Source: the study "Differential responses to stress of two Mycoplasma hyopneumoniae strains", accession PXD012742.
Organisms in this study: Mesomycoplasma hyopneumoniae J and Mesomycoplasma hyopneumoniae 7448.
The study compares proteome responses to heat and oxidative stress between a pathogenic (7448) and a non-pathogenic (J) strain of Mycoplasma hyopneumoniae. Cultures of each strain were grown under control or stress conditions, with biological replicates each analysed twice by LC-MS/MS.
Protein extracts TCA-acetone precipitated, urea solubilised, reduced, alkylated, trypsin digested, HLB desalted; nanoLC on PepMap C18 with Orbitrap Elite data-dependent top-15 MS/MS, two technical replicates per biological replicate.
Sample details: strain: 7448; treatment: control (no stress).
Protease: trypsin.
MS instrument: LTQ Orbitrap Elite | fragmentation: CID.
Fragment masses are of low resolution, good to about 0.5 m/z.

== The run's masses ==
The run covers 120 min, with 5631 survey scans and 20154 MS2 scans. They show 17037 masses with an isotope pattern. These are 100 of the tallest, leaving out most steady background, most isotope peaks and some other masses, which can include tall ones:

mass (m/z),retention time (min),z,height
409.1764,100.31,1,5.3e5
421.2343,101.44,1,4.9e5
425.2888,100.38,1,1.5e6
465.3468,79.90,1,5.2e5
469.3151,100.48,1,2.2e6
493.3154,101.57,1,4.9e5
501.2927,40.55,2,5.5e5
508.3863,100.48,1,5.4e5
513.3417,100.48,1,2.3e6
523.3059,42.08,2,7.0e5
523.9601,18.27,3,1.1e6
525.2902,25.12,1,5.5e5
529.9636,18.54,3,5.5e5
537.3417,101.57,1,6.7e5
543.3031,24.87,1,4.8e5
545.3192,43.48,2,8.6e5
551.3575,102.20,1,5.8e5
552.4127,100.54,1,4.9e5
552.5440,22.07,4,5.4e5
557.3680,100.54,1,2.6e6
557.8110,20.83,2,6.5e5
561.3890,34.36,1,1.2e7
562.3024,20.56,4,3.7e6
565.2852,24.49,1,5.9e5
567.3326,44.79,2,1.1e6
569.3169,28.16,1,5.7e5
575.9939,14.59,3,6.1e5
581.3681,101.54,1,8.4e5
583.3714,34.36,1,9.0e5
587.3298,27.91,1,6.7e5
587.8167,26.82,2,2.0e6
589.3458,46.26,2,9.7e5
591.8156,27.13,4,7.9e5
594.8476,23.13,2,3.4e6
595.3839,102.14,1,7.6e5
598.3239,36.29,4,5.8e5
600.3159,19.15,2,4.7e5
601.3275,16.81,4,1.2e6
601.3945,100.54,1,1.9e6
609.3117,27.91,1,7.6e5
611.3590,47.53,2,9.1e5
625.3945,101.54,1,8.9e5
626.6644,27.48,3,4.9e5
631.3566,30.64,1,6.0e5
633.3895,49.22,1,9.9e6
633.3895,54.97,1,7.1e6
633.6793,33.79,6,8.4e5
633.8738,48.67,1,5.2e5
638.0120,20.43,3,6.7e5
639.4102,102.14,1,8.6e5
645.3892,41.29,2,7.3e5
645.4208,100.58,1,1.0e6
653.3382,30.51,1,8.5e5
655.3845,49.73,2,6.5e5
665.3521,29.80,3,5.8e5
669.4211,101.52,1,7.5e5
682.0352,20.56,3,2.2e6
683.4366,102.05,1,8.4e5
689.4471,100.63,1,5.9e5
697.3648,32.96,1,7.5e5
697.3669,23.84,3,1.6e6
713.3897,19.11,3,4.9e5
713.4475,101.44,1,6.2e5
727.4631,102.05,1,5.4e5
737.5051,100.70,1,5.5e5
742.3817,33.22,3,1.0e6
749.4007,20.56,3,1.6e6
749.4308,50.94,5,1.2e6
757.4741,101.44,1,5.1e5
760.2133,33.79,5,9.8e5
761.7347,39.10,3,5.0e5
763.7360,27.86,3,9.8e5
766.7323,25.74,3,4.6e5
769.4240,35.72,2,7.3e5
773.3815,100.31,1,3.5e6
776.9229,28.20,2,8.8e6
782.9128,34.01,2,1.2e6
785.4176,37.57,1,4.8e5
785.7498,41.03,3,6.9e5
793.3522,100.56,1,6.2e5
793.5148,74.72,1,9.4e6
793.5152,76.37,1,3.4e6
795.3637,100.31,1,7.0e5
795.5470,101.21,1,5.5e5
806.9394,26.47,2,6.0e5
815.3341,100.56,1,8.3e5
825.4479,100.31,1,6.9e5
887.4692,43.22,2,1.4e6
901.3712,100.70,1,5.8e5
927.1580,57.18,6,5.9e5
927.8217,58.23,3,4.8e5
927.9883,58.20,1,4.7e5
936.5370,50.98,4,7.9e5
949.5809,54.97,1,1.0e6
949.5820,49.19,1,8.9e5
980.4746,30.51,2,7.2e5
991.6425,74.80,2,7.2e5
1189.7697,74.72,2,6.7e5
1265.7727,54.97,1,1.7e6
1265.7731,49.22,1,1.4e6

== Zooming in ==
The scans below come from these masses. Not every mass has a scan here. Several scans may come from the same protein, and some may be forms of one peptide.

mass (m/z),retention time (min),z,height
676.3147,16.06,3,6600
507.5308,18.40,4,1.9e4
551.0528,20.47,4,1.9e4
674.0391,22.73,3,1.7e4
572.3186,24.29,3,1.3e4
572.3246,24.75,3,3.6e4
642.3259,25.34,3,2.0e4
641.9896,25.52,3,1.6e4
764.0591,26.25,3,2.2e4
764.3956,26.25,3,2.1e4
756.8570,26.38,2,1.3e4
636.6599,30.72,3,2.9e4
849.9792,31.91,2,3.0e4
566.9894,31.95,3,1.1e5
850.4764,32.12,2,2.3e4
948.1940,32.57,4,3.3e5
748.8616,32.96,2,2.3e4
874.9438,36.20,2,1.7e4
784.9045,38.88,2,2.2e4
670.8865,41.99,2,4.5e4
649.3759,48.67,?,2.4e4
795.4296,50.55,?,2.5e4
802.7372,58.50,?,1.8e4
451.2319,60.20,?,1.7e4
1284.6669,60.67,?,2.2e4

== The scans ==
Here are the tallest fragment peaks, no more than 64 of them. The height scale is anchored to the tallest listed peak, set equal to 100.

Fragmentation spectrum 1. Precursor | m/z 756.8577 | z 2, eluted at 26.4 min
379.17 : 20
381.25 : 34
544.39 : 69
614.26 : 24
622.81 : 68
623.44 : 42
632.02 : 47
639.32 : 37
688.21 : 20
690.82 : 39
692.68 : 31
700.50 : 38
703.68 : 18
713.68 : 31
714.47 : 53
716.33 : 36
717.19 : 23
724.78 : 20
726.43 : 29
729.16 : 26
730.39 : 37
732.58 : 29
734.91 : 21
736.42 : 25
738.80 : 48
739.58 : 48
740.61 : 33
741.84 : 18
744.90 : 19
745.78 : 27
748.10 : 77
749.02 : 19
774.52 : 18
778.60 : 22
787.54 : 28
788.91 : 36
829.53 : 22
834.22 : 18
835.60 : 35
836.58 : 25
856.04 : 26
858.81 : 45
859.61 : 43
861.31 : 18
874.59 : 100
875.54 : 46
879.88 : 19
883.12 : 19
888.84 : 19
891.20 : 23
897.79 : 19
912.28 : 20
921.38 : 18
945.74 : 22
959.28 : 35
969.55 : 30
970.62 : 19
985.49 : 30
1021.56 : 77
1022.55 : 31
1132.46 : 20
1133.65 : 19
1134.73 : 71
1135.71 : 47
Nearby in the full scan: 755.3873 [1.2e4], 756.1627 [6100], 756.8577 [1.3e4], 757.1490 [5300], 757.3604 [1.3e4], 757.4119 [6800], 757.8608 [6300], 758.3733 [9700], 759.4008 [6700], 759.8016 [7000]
Putative peptide: SYQLM(ox)SSGVYSFK
P(correct): 99%
Alternatives: nothing close
Source protein: Large ribosomal subunit protein uL23 (rplW, Q4AAE2)
Peaks accounted for: 874.59 (y8), 748.10 (prec-H2O^2), 1021.56 (y9), 1134.73 (y10), 544.39 (y4), 632.02 (y11^2), 1135.71 (y10 M+1), 875.54 (y8 M+1), 700.50 (y6), 639.32 (b5), 381.25 (y3), 1022.55 (y9 M+1), 713.68 (y12^2), 969.55 (b9), 726.43 (b6), 787.54 (y7), 1132.46 (b10), 379.17 (b3), 970.62 (b9 M+1)

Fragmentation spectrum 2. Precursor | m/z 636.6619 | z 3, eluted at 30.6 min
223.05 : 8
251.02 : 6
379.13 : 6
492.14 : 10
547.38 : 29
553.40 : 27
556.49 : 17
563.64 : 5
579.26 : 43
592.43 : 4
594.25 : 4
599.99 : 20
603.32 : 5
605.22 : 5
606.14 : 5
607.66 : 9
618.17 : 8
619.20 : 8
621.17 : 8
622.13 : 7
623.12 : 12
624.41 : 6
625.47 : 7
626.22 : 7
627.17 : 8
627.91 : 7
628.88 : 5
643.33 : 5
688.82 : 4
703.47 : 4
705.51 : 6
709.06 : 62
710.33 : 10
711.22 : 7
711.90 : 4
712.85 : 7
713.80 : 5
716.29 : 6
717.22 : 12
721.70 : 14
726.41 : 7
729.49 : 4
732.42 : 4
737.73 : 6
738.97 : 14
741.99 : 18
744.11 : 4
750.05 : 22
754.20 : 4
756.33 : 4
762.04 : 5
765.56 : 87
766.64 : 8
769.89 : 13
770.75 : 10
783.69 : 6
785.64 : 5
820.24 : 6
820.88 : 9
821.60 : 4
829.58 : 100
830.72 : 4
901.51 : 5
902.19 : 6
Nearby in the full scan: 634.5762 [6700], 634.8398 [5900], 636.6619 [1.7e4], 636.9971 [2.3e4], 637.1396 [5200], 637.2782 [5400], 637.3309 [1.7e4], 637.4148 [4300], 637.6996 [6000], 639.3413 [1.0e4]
Putative peptide: SYQLMSSGVYSFKVSPK
P(correct): 90%
Alternatives: nothing close
Source protein: Large ribosomal subunit protein uL23 (rplW, Q4AAE2)
Peaks accounted for: 829.58 (y15^2), 765.56 (y14^2), 709.06 (y13^2), 547.38 (y10-H2O^2 or y15-H2O^3), 553.40 (y15^3), 599.99 (y11^2), 556.49 (y10^2), 623.12 (b5), 492.14 (b4), 710.33 (b6), 607.66 (y16^3), 223.05 (a2), 379.13 (b3), 251.02 (b2), 643.33 (y12^2), 606.14 (b5-NH3), 605.22 (b5-H2O)

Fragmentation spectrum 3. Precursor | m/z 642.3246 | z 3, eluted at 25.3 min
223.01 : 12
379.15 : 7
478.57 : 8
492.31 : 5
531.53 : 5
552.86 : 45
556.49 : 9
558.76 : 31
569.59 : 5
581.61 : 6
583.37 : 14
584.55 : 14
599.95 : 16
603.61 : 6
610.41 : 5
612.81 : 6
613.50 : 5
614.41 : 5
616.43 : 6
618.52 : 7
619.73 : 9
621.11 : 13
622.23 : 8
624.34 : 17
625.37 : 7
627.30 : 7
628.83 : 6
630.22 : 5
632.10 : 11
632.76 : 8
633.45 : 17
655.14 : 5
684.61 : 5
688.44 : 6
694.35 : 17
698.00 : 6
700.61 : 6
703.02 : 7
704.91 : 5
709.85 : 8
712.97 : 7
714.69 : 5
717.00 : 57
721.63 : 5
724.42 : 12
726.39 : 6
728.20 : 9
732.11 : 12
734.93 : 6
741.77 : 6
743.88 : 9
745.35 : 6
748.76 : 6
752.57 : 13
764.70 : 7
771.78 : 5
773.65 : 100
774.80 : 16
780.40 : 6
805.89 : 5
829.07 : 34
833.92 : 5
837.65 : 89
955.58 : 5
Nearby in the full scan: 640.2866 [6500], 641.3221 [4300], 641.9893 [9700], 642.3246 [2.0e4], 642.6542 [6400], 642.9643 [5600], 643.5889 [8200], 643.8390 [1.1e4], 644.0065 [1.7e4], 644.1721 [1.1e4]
Putative peptide: SYQLM(ox)SSGVYSFKVSPK isolated at M+1
P(correct): 85%
Alternatives: nothing close
Source protein: Large ribosomal subunit protein uL23 (rplW, Q4AAE2)
Peaks accounted for: 773.65 (y14^2), 837.65 (y15^2), 717.00 (y13^2), 558.76 (y15^3), 599.95 (y11^2), 223.01 (a2), 556.49 (y10^2), 478.57 (y8^2 or y13^3), 379.15 (b3), 688.44 (y6-NH3), 726.39 (b6), 610.41 (b11^2), 955.58 (y8), 492.31 (b4)

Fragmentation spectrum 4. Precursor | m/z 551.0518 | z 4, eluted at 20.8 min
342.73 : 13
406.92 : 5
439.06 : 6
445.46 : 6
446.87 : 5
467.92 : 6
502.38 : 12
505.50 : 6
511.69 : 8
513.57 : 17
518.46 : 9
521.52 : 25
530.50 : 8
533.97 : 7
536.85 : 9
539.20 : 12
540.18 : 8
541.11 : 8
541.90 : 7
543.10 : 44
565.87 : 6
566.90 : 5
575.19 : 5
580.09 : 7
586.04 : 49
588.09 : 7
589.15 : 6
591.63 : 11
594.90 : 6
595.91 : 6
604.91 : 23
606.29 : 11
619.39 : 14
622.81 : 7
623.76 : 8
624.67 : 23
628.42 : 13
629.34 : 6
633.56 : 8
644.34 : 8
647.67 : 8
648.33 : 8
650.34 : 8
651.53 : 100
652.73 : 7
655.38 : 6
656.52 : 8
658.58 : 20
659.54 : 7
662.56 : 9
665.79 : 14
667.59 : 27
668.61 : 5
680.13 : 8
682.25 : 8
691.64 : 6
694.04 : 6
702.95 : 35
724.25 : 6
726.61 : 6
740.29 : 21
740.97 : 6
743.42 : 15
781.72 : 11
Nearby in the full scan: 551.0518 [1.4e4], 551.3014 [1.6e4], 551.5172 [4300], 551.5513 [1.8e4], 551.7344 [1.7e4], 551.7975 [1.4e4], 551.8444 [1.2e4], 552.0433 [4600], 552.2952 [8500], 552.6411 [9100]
Putative peptide: no confident match

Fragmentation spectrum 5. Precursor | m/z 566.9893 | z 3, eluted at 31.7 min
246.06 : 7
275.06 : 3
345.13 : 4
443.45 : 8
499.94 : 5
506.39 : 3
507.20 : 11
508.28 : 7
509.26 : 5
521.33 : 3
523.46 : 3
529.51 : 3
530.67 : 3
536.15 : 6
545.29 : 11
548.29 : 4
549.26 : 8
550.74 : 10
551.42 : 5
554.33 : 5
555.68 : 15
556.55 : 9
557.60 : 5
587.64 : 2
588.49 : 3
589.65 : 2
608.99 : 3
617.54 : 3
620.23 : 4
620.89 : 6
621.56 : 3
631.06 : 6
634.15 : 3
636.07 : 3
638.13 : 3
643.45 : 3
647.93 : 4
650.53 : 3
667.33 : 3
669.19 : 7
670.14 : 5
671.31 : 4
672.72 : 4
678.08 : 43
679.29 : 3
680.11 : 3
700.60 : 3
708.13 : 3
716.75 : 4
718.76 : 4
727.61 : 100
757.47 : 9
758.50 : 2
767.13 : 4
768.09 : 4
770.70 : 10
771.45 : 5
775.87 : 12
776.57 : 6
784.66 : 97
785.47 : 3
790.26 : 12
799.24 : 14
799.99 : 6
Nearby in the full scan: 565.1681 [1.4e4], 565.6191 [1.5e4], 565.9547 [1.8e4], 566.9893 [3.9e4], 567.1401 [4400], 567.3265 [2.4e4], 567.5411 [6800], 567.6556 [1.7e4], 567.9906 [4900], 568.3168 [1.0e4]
Putative peptide: MNVNEIIKGPILTEK
P(correct): 99%
Alternatives: nothing close
Source protein: Large ribosomal subunit protein uL23 (rplW, Q4AAE2)
Peaks accounted for: 727.61 (y13^2), 784.66 (y14^2), 678.08 (y12^2), 775.87 (y14-H2O^2 or y14-NH3^2), 757.47 (y7), 246.06 (b2), 345.13 (b3), 758.50 (y7 M+1)

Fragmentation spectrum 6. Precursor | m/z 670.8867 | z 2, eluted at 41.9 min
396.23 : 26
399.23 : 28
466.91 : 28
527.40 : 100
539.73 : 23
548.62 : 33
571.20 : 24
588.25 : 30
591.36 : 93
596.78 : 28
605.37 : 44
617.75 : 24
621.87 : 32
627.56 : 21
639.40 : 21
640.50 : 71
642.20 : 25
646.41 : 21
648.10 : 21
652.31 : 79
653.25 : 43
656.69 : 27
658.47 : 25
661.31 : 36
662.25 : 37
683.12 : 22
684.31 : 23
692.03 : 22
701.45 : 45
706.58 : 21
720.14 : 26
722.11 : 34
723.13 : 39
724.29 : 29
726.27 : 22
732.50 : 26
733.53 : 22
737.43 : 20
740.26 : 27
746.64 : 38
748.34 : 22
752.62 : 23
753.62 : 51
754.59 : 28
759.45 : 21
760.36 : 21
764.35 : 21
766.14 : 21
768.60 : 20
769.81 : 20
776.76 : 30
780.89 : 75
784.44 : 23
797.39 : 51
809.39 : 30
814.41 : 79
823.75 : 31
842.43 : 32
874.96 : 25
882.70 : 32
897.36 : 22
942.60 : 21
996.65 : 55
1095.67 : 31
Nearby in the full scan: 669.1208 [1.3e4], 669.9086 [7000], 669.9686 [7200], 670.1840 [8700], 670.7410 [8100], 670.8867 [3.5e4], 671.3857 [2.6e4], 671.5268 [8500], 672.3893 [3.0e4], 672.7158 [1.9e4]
Putative peptide: MNVNEIIKGPIL
P(correct): 99%
Alternatives: nothing close
Source protein: Large ribosomal subunit protein uL23 (rplW, Q4AAE2)
Peaks accounted for: 527.40 (y5), 814.41 (b7), 640.50 (y6), 996.65 (y9), 753.62 (y7), 701.45 (b6), 605.37 (y11^2 or b11^2), 662.25 (prec-H2O^2), 548.62 (y10^2), 882.70 (y8), 1095.67 (y10), 588.25 (b5), 399.23 (y4), 754.59 (y7 M+1), 571.20 (b5-NH3), 684.31 (b6-NH3), 942.60 (b8)

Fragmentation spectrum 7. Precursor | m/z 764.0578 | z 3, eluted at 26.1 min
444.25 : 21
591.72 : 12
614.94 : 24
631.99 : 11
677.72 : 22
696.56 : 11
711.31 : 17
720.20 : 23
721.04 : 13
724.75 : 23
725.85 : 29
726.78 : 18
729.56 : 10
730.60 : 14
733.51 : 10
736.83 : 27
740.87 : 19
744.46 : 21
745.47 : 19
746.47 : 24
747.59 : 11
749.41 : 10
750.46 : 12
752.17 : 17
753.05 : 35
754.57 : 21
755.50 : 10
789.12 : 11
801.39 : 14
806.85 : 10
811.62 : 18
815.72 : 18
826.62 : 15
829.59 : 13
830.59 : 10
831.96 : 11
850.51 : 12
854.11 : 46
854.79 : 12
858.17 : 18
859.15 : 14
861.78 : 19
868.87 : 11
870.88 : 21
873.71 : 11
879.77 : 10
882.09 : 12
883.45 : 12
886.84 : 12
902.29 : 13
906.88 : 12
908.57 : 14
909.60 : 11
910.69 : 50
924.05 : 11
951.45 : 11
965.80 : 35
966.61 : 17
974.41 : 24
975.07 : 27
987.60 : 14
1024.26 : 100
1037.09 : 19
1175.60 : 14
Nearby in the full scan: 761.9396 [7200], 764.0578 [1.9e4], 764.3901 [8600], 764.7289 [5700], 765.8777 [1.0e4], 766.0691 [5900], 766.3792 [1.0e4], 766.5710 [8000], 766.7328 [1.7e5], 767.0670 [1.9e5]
Putative peptide: DKVQISDFEIKNDNSLPEAK
P(correct): 99%
Alternatives: nothing close
Source protein: P60-like lipoprotein (MHP7448_0353, Q4A815)
Peaks accounted for: 1024.26 (y18^2), 910.69 (y16^2), 854.11 (y15^2), 753.05 (y13^2), 974.41 (y17^2), 614.94 (y11^2), 444.25 (y4), 1037.09 (b18^2), 1175.60 (b10), 987.60 (y9), 924.05 (b16^2)

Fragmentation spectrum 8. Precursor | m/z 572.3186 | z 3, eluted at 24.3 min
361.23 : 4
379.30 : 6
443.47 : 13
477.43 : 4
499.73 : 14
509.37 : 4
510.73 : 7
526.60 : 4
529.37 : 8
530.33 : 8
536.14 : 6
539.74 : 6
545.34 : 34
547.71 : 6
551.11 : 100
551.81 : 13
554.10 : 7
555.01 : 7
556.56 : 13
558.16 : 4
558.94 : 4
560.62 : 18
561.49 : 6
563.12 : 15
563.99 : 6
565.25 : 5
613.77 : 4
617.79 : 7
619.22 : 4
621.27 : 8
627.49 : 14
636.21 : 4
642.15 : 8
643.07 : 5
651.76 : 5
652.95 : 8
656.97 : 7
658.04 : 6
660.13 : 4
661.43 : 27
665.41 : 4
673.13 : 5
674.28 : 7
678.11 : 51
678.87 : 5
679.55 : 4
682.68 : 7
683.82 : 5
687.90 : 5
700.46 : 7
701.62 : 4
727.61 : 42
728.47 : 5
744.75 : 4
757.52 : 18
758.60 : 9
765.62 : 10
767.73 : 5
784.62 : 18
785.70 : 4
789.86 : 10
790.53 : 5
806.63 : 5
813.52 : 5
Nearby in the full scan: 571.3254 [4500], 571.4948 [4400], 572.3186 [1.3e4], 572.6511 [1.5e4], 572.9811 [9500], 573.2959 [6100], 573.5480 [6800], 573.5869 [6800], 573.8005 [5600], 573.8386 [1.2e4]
Relative to scan 5, this peptide measures about 15.99 Da heavier. The peaks in common include that scan's y7, y12^2, y13^2 and y14^2. Moved by the same mass: that scan's b3 to 361.23.
Putative peptide: M(ox)NVNEIIKGPILTEK
P(correct): 99%
Alternatives: nothing close
Source protein: Large ribosomal subunit protein uL23 (rplW, Q4AAE2)
Peaks accounted for: 678.11 (y12^2), 727.61 (y13^2), 757.52 (y7), 784.62 (y14^2), 443.47 (y8^2), 556.56 (y10^2), 758.60 (y7 M+1), 621.27 (y11^2), 700.46 (y6), 361.23 (b3)

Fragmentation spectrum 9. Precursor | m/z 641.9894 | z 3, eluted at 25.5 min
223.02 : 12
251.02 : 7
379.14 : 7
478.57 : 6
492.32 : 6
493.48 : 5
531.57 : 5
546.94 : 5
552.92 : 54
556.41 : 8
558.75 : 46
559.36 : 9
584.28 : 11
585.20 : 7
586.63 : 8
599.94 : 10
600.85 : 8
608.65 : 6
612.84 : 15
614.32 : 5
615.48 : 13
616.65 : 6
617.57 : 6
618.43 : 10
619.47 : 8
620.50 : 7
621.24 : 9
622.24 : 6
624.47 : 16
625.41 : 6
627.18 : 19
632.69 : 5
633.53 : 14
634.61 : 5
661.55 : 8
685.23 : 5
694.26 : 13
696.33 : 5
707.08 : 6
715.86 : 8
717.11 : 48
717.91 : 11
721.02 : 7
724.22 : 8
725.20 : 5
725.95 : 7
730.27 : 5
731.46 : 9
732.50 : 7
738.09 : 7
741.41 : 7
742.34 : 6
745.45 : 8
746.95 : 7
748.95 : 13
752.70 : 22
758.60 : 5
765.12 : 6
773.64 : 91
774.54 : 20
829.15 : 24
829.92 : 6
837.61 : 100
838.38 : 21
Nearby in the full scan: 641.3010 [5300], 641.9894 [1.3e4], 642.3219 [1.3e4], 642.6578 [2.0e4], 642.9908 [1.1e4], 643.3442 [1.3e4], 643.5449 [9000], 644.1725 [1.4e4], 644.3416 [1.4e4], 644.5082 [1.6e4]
Against scan 2, the neutral mass is about 15.98 Da heavier. Shared peaks include scan 2's b2, b3, b4, y10^2 and y11^2. Shifted by that mass, divided by the ion's charge: that scan's y13^2 to 717.11, y14^2 to 773.64, y15^2 to 837.61, y15^3 to 558.75.
Putative peptide: SYQLM(ox)SSGVYSFKVSPK
P(correct): 90%
Alternatives: nothing close
Source protein: Large ribosomal subunit protein uL23 (rplW, Q4AAE2)
Peaks accounted for: 837.61 (y15^2), 773.64 (y14^2), 717.11 (y13^2), 558.75 (y15^3), 223.02 (a2), 599.94 (y11^2), 621.24 (b5-H2O), 556.41 (y10^2), 251.02 (b2), 379.14 (b3), 492.32 (b4)

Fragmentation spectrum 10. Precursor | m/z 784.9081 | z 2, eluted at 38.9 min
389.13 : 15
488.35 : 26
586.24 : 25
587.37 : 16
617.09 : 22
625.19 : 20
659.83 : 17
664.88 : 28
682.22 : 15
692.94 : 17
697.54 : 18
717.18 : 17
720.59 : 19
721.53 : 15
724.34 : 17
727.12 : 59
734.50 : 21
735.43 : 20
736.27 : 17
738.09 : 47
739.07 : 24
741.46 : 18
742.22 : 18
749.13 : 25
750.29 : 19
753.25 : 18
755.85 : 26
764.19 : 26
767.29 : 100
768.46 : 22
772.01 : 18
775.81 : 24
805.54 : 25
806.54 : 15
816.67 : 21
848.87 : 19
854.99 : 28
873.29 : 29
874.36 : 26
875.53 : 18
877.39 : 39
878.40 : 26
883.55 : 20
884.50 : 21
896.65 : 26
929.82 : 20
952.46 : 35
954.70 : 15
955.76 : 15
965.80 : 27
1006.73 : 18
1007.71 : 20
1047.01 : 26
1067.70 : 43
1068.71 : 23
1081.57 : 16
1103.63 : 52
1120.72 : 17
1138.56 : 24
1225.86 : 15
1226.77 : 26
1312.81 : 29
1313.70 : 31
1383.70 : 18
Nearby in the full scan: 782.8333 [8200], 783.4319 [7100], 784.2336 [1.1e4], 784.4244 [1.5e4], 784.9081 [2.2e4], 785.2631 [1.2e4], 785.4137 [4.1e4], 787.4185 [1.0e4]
Putative peptide: NAASSADFAFVVIEK
P(correct): 99%
Alternatives: nothing close
Source protein: DJ-1/PfpI domain-containing protein (MHP7448_0252, Q4A8B3)
Peaks accounted for: 1067.70 (y9), 952.46 (y8), 1312.81 (y12), 488.35 (y4), 764.19 (b8), 805.54 (y7), 775.81 (prec-H2O^2), 1138.56 (y10), 1068.71 (y9 M+1), 617.09 (b7), 734.50 (y6), 1383.70 (y13), 1081.57 (b11), 1225.86 (y11), 389.13 (y3), 806.54 (y7 M+1)

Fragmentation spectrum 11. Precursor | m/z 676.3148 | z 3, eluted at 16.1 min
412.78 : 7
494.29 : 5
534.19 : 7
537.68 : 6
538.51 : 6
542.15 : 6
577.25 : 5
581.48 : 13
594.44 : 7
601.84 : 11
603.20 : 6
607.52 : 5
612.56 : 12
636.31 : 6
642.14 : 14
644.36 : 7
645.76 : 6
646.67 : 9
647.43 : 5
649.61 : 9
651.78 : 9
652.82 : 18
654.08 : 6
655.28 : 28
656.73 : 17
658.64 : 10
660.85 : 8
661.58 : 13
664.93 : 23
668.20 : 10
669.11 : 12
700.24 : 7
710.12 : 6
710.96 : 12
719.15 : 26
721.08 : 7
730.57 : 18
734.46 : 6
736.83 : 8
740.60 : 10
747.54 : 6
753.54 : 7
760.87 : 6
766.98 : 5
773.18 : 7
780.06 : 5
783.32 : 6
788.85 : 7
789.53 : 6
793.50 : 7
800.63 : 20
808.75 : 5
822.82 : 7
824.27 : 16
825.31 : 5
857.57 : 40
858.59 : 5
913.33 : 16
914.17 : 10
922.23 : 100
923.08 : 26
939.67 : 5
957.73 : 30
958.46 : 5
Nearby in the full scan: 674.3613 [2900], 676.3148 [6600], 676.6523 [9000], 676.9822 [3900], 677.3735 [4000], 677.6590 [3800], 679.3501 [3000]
Putative peptide: LAENYQFSSYPNQHNSK
P(correct): 99%
Alternatives: nothing close
Source protein: DJ-1/PfpI domain-containing protein (MHP7448_0252, Q4A8B3)
Peaks accounted for: 922.23 (y15^2), 857.57 (y14^2), 957.73 (y16^2), 655.28 (y11^2), 719.15 (y12^2 or b6), 800.63 (y13^2), 824.27 (y7), 581.48 (y10^2), 825.31 (y7 M+1), 494.29 (y8^2)

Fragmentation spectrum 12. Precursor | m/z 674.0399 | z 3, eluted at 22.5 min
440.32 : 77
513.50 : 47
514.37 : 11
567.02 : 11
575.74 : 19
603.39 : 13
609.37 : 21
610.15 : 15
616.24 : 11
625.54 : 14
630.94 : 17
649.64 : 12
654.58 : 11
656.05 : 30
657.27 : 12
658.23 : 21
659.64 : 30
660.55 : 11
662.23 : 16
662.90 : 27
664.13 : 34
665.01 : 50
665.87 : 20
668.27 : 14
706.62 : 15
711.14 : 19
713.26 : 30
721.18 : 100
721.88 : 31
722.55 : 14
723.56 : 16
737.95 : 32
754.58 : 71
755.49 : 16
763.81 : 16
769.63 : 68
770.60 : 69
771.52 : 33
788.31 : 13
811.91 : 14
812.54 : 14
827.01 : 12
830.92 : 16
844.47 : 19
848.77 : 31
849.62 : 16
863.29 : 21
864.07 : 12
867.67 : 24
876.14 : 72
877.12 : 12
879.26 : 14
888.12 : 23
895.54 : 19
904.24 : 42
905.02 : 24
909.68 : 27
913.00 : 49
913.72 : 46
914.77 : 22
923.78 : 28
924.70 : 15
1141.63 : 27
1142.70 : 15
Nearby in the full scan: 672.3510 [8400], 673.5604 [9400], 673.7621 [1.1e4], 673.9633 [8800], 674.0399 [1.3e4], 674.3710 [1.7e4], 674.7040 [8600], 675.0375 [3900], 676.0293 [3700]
Putative peptide: LRQDSLVTIDRNYISAR
P(correct): 99%
Alternatives: nothing close
Source protein: DJ-1/PfpI domain-containing protein (MHP7448_0252, Q4A8B3)
Peaks accounted for: 440.32 (y7^2), 876.14 (y15^2), 754.58 (y13^2), 513.50 (b4), 913.72 (b8), 923.78 (b16^2), 1141.63 (b10), 888.12 (b15^2), 914.77 (b8 M+1), 609.37 (y5), 844.47 (b14^2), 711.14 (y12^2), 723.56 (y6), 1142.70 (b10 M+1), 706.62 (b12^2), 668.27 (prec-H2O^3), 812.54 (b7), 788.31 (b13^2), 649.64 (b11^2), 654.58 (y11^2), 514.37 (b4 M+1)

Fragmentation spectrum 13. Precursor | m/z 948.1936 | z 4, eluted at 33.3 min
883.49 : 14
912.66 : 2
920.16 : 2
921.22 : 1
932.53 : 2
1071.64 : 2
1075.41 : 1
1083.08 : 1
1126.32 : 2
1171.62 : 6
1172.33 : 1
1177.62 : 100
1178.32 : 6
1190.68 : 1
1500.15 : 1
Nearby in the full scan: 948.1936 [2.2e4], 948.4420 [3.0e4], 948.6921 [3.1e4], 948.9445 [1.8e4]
Putative peptide: LM(ox)PGYTINLFEDESPQDQKDSETVSEN(deam)TEEKAK
P(correct): 15%
Alternatives: LM(ox)PGYTINLFEDESPQDQ(deam)KDSETVSENTEEKAK 15%; LM(ox)PGYTINLFEDESPQDQKDSETVSENTEEKAK isolated at M+1 10%; LM(ox)PGYTINLFEDESPQ(deam)DQKDSETVSENTEEKAK 5%
Source protein: Large ribosomal subunit protein uL23 (rplW, Q4AAE2), if the peptide is right
Peaks accounted for, assuming the first: 1177.62 (y31^3), 1071.64 (y28^3), 912.66 (y16^2)

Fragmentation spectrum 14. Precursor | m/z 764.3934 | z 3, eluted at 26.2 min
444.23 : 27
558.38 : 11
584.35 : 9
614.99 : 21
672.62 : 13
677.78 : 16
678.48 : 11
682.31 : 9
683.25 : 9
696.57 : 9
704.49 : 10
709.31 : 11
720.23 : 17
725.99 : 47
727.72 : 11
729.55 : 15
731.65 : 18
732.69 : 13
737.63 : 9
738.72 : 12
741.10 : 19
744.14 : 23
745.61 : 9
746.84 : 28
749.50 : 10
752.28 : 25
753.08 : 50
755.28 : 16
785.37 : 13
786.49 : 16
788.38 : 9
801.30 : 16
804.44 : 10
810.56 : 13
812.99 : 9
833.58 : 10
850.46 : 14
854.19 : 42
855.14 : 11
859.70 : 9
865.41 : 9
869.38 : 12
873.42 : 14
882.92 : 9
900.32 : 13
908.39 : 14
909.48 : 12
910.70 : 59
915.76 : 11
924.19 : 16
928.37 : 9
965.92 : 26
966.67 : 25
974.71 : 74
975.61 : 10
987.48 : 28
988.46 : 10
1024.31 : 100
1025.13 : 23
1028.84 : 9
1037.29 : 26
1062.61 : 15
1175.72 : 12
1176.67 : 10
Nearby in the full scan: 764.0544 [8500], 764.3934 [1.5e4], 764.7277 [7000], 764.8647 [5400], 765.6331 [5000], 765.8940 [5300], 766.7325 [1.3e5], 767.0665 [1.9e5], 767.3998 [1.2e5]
Putative peptide: DKVQISDFEIKNDNSLPEAK isolated at M+1
P(correct): 98%
Alternatives: nothing close
Source protein: P60-like lipoprotein (MHP7448_0353, Q4A815)
Peaks accounted for: 1024.31 (y18^2), 974.71 (y17^2), 910.70 (y16^2), 753.08 (y13^2), 725.99 (y19^3), 854.19 (y15^2), 987.48 (y9), 444.23 (y4), 1037.29 (b18^2), 614.99 (y11^2), 786.49 (b7), 924.19 (b16^2), 1062.61 (b9), 873.42 (y8), 810.56 (y14^2), 1175.72 (b10), 558.38 (y10^2), 709.31 (b12^2), 988.46 (y9 M+1), 1176.67 (b10 M+1), 584.35 (b5)

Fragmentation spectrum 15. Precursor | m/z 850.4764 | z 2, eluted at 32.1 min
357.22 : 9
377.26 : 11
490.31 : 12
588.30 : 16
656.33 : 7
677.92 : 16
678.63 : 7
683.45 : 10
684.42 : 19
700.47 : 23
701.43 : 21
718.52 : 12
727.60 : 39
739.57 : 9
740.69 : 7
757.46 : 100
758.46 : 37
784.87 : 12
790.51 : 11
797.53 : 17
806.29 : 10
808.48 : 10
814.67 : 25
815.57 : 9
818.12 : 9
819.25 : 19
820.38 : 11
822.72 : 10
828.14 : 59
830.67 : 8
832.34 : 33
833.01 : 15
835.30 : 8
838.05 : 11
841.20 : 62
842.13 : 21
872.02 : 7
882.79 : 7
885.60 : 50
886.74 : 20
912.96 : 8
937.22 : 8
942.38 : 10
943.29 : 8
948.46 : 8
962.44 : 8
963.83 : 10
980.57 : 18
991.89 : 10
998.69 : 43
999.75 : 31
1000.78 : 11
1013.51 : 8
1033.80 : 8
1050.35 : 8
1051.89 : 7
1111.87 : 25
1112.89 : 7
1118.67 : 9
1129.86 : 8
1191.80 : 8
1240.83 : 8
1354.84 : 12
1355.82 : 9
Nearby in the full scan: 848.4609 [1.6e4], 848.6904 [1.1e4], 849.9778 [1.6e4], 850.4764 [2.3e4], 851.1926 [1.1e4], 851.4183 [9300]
Putative peptide: MNVNEIIKGPILTEK isolated at M+1
P(correct): 98%
Alternatives: nothing close
Source protein: Large ribosomal subunit protein uL23 (rplW, Q4AAE2)
Peaks accounted for: 757.46 (y7), 841.20 (prec-H2O^2), 885.60 (y8), 998.69 (y9), 727.60 (y13^2), 758.46 (y7 M+1), 999.75 (y9 M+1), 1111.87 (y10), 700.47 (y6), 701.43 (b6), 886.74 (y8 M+1), 684.42 (b6-NH3), 797.53 (b7-NH3), 588.30 (b5), 677.92 (y12^2), 490.31 (y4), 1354.84 (y12), 377.26 (y3), 683.45 (y6-NH3 or b6-H2O), 1355.82 (y12 M+1), 1240.83 (y11), 1191.80 (b11-H2O), 1112.89 (y10 M+1)

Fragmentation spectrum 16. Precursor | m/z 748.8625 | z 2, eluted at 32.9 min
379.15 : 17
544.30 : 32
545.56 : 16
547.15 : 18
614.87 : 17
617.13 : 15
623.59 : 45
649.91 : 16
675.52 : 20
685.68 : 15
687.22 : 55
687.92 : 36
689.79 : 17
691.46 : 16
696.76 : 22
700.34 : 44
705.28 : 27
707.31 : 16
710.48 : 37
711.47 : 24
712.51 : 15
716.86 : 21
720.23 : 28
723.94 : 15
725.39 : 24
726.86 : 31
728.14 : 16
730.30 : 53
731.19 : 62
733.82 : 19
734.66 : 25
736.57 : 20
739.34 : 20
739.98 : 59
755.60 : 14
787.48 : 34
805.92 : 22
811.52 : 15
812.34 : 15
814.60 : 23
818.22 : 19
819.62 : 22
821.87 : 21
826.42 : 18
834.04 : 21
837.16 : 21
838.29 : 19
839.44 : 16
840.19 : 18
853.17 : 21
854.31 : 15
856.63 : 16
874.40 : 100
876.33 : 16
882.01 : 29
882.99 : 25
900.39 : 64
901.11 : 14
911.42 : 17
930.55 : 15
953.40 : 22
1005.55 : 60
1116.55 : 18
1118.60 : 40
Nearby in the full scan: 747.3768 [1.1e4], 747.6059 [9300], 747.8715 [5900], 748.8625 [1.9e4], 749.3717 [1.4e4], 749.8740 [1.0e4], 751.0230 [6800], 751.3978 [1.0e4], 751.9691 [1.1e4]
Compared with scan 1, this peptide measures about 15.99 Da lighter. Recurring here: that scan's b3, y4, y6, y7 and y8. Shifted by that mass: scan 1's b6 to 710.48, b9 to 953.40, b10 to 1116.55, y9 to 1005.55, y10 to 1118.60.
Putative peptide: SYQLMSSGVYSFK
P(correct): 99%
Alternatives: nothing close
Source protein: Large ribosomal subunit protein uL23 (rplW, Q4AAE2)
Peaks accounted for: 874.40 (y8), 1005.55 (y9), 739.98 (prec-H2O^2), 700.34 (y6), 1118.60 (y10), 710.48 (b6), 787.48 (y7), 544.30 (y4), 953.40 (b9), 1116.55 (b10), 379.15 (b3)

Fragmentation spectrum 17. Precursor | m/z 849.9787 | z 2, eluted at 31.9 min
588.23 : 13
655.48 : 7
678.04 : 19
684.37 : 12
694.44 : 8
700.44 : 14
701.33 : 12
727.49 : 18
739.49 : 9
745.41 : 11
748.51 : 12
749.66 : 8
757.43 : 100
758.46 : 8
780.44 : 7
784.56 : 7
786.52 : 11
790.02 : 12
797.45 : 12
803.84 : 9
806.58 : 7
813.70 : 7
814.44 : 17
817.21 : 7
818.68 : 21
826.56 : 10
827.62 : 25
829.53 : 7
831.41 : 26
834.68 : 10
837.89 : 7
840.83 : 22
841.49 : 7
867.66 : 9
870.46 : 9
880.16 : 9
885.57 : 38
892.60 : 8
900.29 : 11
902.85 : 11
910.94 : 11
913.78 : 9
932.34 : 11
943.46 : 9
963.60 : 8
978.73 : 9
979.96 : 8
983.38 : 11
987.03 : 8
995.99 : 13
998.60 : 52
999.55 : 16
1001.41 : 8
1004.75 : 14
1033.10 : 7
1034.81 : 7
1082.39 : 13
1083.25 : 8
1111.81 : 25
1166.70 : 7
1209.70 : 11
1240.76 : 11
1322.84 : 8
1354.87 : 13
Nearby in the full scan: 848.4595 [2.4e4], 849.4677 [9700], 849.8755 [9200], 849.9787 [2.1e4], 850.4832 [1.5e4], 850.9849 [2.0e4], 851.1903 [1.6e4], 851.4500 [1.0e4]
The same neutral mass as scan 5, in a different charge state and at about the same time. Recurring here: that scan's y7, y12^2, y13^2 and y14^2.
Putative peptide: MNVNEIIKGPILTEK
P(correct): 99%
Alternatives: nothing close
Source protein: Large ribosomal subunit protein uL23 (rplW, Q4AAE2)
Peaks accounted for: 757.43 (y7), 998.60 (y9), 885.57 (y8), 1111.81 (y10), 678.04 (y12^2), 727.49 (y13^2), 814.44 (b7), 700.44 (y6), 588.23 (b5), 1354.87 (y12), 701.33 (b6), 797.45 (b7-NH3), 684.37 (b6-NH3), 1240.76 (y11), 1209.70 (b11), 739.49 (y7-H2O), 758.46 (y7 M+1), 1322.84 (b12), 784.56 (y14^2)

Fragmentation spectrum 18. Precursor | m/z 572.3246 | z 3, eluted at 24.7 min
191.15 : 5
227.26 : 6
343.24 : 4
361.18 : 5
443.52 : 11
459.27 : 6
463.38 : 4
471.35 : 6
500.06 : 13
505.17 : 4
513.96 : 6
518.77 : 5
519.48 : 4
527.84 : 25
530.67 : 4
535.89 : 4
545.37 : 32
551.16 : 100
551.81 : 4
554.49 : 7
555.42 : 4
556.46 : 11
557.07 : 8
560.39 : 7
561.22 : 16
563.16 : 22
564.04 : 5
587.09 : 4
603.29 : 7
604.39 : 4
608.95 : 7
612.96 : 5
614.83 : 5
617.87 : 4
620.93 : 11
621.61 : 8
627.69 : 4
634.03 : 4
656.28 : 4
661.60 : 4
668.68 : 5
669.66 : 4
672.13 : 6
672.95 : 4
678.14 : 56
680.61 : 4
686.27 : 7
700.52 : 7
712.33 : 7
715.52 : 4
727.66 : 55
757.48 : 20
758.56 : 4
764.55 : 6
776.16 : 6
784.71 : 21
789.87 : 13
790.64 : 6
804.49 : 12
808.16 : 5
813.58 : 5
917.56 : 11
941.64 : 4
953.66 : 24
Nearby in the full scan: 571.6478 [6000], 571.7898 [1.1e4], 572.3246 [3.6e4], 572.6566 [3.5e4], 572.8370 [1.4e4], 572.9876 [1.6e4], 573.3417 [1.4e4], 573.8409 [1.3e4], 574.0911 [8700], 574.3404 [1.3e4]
Same precursor as scan 8 and at about the same time. Recurring here: scan 8's y6, y7, y8^2, y10^2, y11^2, y12^2, y13^2 and y14^2.
Putative peptide: M(ox)NVNEIIKGPILTEK
P(correct): 99%
Alternatives: nothing close
Source protein: Large ribosomal subunit protein uL23 (rplW, Q4AAE2)
Peaks accounted for: 678.14 (y12^2), 727.66 (y13^2), 784.71 (y14^2), 757.48 (y7), 500.06 (y9^2), 443.52 (y8^2), 556.46 (y10^2), 620.93 (y11^2), 700.52 (y6), 603.29 (y5), 361.18 (b3), 758.56 (y7 M+1)

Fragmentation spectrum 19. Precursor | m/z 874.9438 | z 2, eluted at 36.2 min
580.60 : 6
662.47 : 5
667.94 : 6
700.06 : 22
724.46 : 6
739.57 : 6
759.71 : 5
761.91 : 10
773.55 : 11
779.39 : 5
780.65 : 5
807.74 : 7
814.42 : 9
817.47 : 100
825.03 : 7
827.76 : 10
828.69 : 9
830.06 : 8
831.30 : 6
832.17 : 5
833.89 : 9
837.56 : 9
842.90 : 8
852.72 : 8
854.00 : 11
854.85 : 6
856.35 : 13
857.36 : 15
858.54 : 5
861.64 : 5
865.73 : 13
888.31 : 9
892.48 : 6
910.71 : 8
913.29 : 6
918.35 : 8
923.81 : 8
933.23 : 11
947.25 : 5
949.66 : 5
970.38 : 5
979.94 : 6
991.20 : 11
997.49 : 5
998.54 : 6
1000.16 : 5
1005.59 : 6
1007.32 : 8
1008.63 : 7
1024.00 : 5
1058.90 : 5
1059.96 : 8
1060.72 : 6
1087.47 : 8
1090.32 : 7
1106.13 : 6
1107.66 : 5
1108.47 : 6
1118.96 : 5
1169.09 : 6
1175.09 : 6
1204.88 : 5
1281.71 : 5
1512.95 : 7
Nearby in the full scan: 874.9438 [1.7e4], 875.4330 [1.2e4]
Putative peptide: LLGALEM(ox)IDDGEIDTK
P(correct): 90%
Alternatives: nothing close
Source protein: Inorganic pyrophosphatase (ppa, Q4A7C3)
Peaks accounted for: 857.36 (b8), 865.73 (prec-H2O^2), 761.91 (y14^2), 1087.47 (b10), 892.48 (y8), 1005.59 (y9), 858.54 (b8 M+1), 662.47 (y6)

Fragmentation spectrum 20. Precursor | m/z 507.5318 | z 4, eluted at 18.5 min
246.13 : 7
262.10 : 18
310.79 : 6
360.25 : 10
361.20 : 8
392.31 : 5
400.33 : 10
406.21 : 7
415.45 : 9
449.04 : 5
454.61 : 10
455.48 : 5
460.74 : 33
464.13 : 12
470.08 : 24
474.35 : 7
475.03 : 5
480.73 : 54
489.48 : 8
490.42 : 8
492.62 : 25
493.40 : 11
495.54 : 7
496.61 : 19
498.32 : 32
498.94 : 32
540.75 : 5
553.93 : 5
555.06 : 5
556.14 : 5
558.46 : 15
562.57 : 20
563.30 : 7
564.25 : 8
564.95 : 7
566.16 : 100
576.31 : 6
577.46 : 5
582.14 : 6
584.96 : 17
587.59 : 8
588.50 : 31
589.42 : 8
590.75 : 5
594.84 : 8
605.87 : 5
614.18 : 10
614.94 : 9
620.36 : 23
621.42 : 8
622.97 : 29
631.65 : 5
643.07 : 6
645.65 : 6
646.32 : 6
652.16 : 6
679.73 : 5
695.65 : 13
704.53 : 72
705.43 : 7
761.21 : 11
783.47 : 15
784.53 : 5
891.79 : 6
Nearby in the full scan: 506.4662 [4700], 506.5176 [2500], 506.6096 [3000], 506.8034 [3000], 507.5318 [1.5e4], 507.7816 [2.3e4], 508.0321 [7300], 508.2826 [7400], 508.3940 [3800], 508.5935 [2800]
Putative peptide: TNRSETKKAVEYIFNVK
P(correct): 99%
Alternatives: nothing close
Source protein: Large ribosomal subunit protein uL23 (rplW, Q4AAE2)
Peaks accounted for: 704.53 (b12^2), 480.73 (y12^3), 588.50 (b5), 622.97 (b11^2), 470.08 (b12^3), 620.36 (y5), 558.46 (b10^2), 783.47 (y6), 695.65 (b12-H2O^2), 761.21 (b13^2), 360.25 (y3), 594.84 (b15^3), 621.42 (y5 M+1), 589.42 (b5 M+1), 246.13 (y2), 784.53 (y6 M+1), 605.87 (y10^2)

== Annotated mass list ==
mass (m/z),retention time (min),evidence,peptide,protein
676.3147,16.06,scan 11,LAENYQFSSYPNQHNSK,DJ-1/PfpI domain-containing protein (Q4A8B3)
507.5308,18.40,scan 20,TNRSETKKAVEYIFNVK,rplW
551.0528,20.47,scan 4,unassigned,-
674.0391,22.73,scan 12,LRQDSLVTIDRNYISAR,DJ-1/PfpI domain-containing protein (Q4A8B3)
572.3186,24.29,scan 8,M(ox)NVNEIIKGPILTEK,rplW
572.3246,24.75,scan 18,M(ox)NVNEIIKGPILTEK,rplW
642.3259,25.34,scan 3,SYQLM(ox)SSGVYSFKVSPK isolated at M+1,rplW
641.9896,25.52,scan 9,SYQLM(ox)SSGVYSFKVSPK,rplW
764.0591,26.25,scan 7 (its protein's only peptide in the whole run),DKVQISDFEIKNDNSLPEAK,P60-like lipoprotein (Q4A815) (rests on one peptide)
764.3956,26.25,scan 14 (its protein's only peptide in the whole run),DKVQISDFEIKNDNSLPEAK isolated at M+1,P60-like lipoprotein (Q4A815) (rests on one peptide)
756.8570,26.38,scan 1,SYQLM(ox)SSGVYSFK,rplW
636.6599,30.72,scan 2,SYQLMSSGVYSFKVSPK,rplW
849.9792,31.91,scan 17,MNVNEIIKGPILTEK,rplW
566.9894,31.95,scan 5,MNVNEIIKGPILTEK,rplW
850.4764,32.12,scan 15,MNVNEIIKGPILTEK isolated at M+1,rplW
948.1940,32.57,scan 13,LM(ox)PGYTINLFEDESPQDQKDSETVSEN(deam)TEEKAK (only a guess),"rplW, if the peptide is right"
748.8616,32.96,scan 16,SYQLMSSGVYSFK,rplW
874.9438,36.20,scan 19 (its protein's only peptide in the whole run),LLGALEM(ox)IDDGEIDTK,ppa (rests on one peptide)
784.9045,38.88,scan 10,NAASSADFAFVVIEK,DJ-1/PfpI domain-containing protein (Q4A8B3)
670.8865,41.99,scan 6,MNVNEIIKGPIL,rplW
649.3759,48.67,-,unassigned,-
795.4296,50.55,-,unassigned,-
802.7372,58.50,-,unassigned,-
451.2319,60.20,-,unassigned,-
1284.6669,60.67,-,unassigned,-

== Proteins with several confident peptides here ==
- Scans 1, 2, 3, 5, 6, 8, 9, 15, 16, 17, 18 and 20: 5 peptides of Large ribosomal subunit protein uL23 (rplW, Q4AAE2). These scans cover residues 1-49 of its 167 residues. Scan 13 may belong here too.
- Scans 10, 11 and 12: 3 peptides of DJ-1/PfpI domain-containing protein (MHP7448_0252, Q4A8B3). These scans cover residues 112-128 and 131-162 of its 178 residues.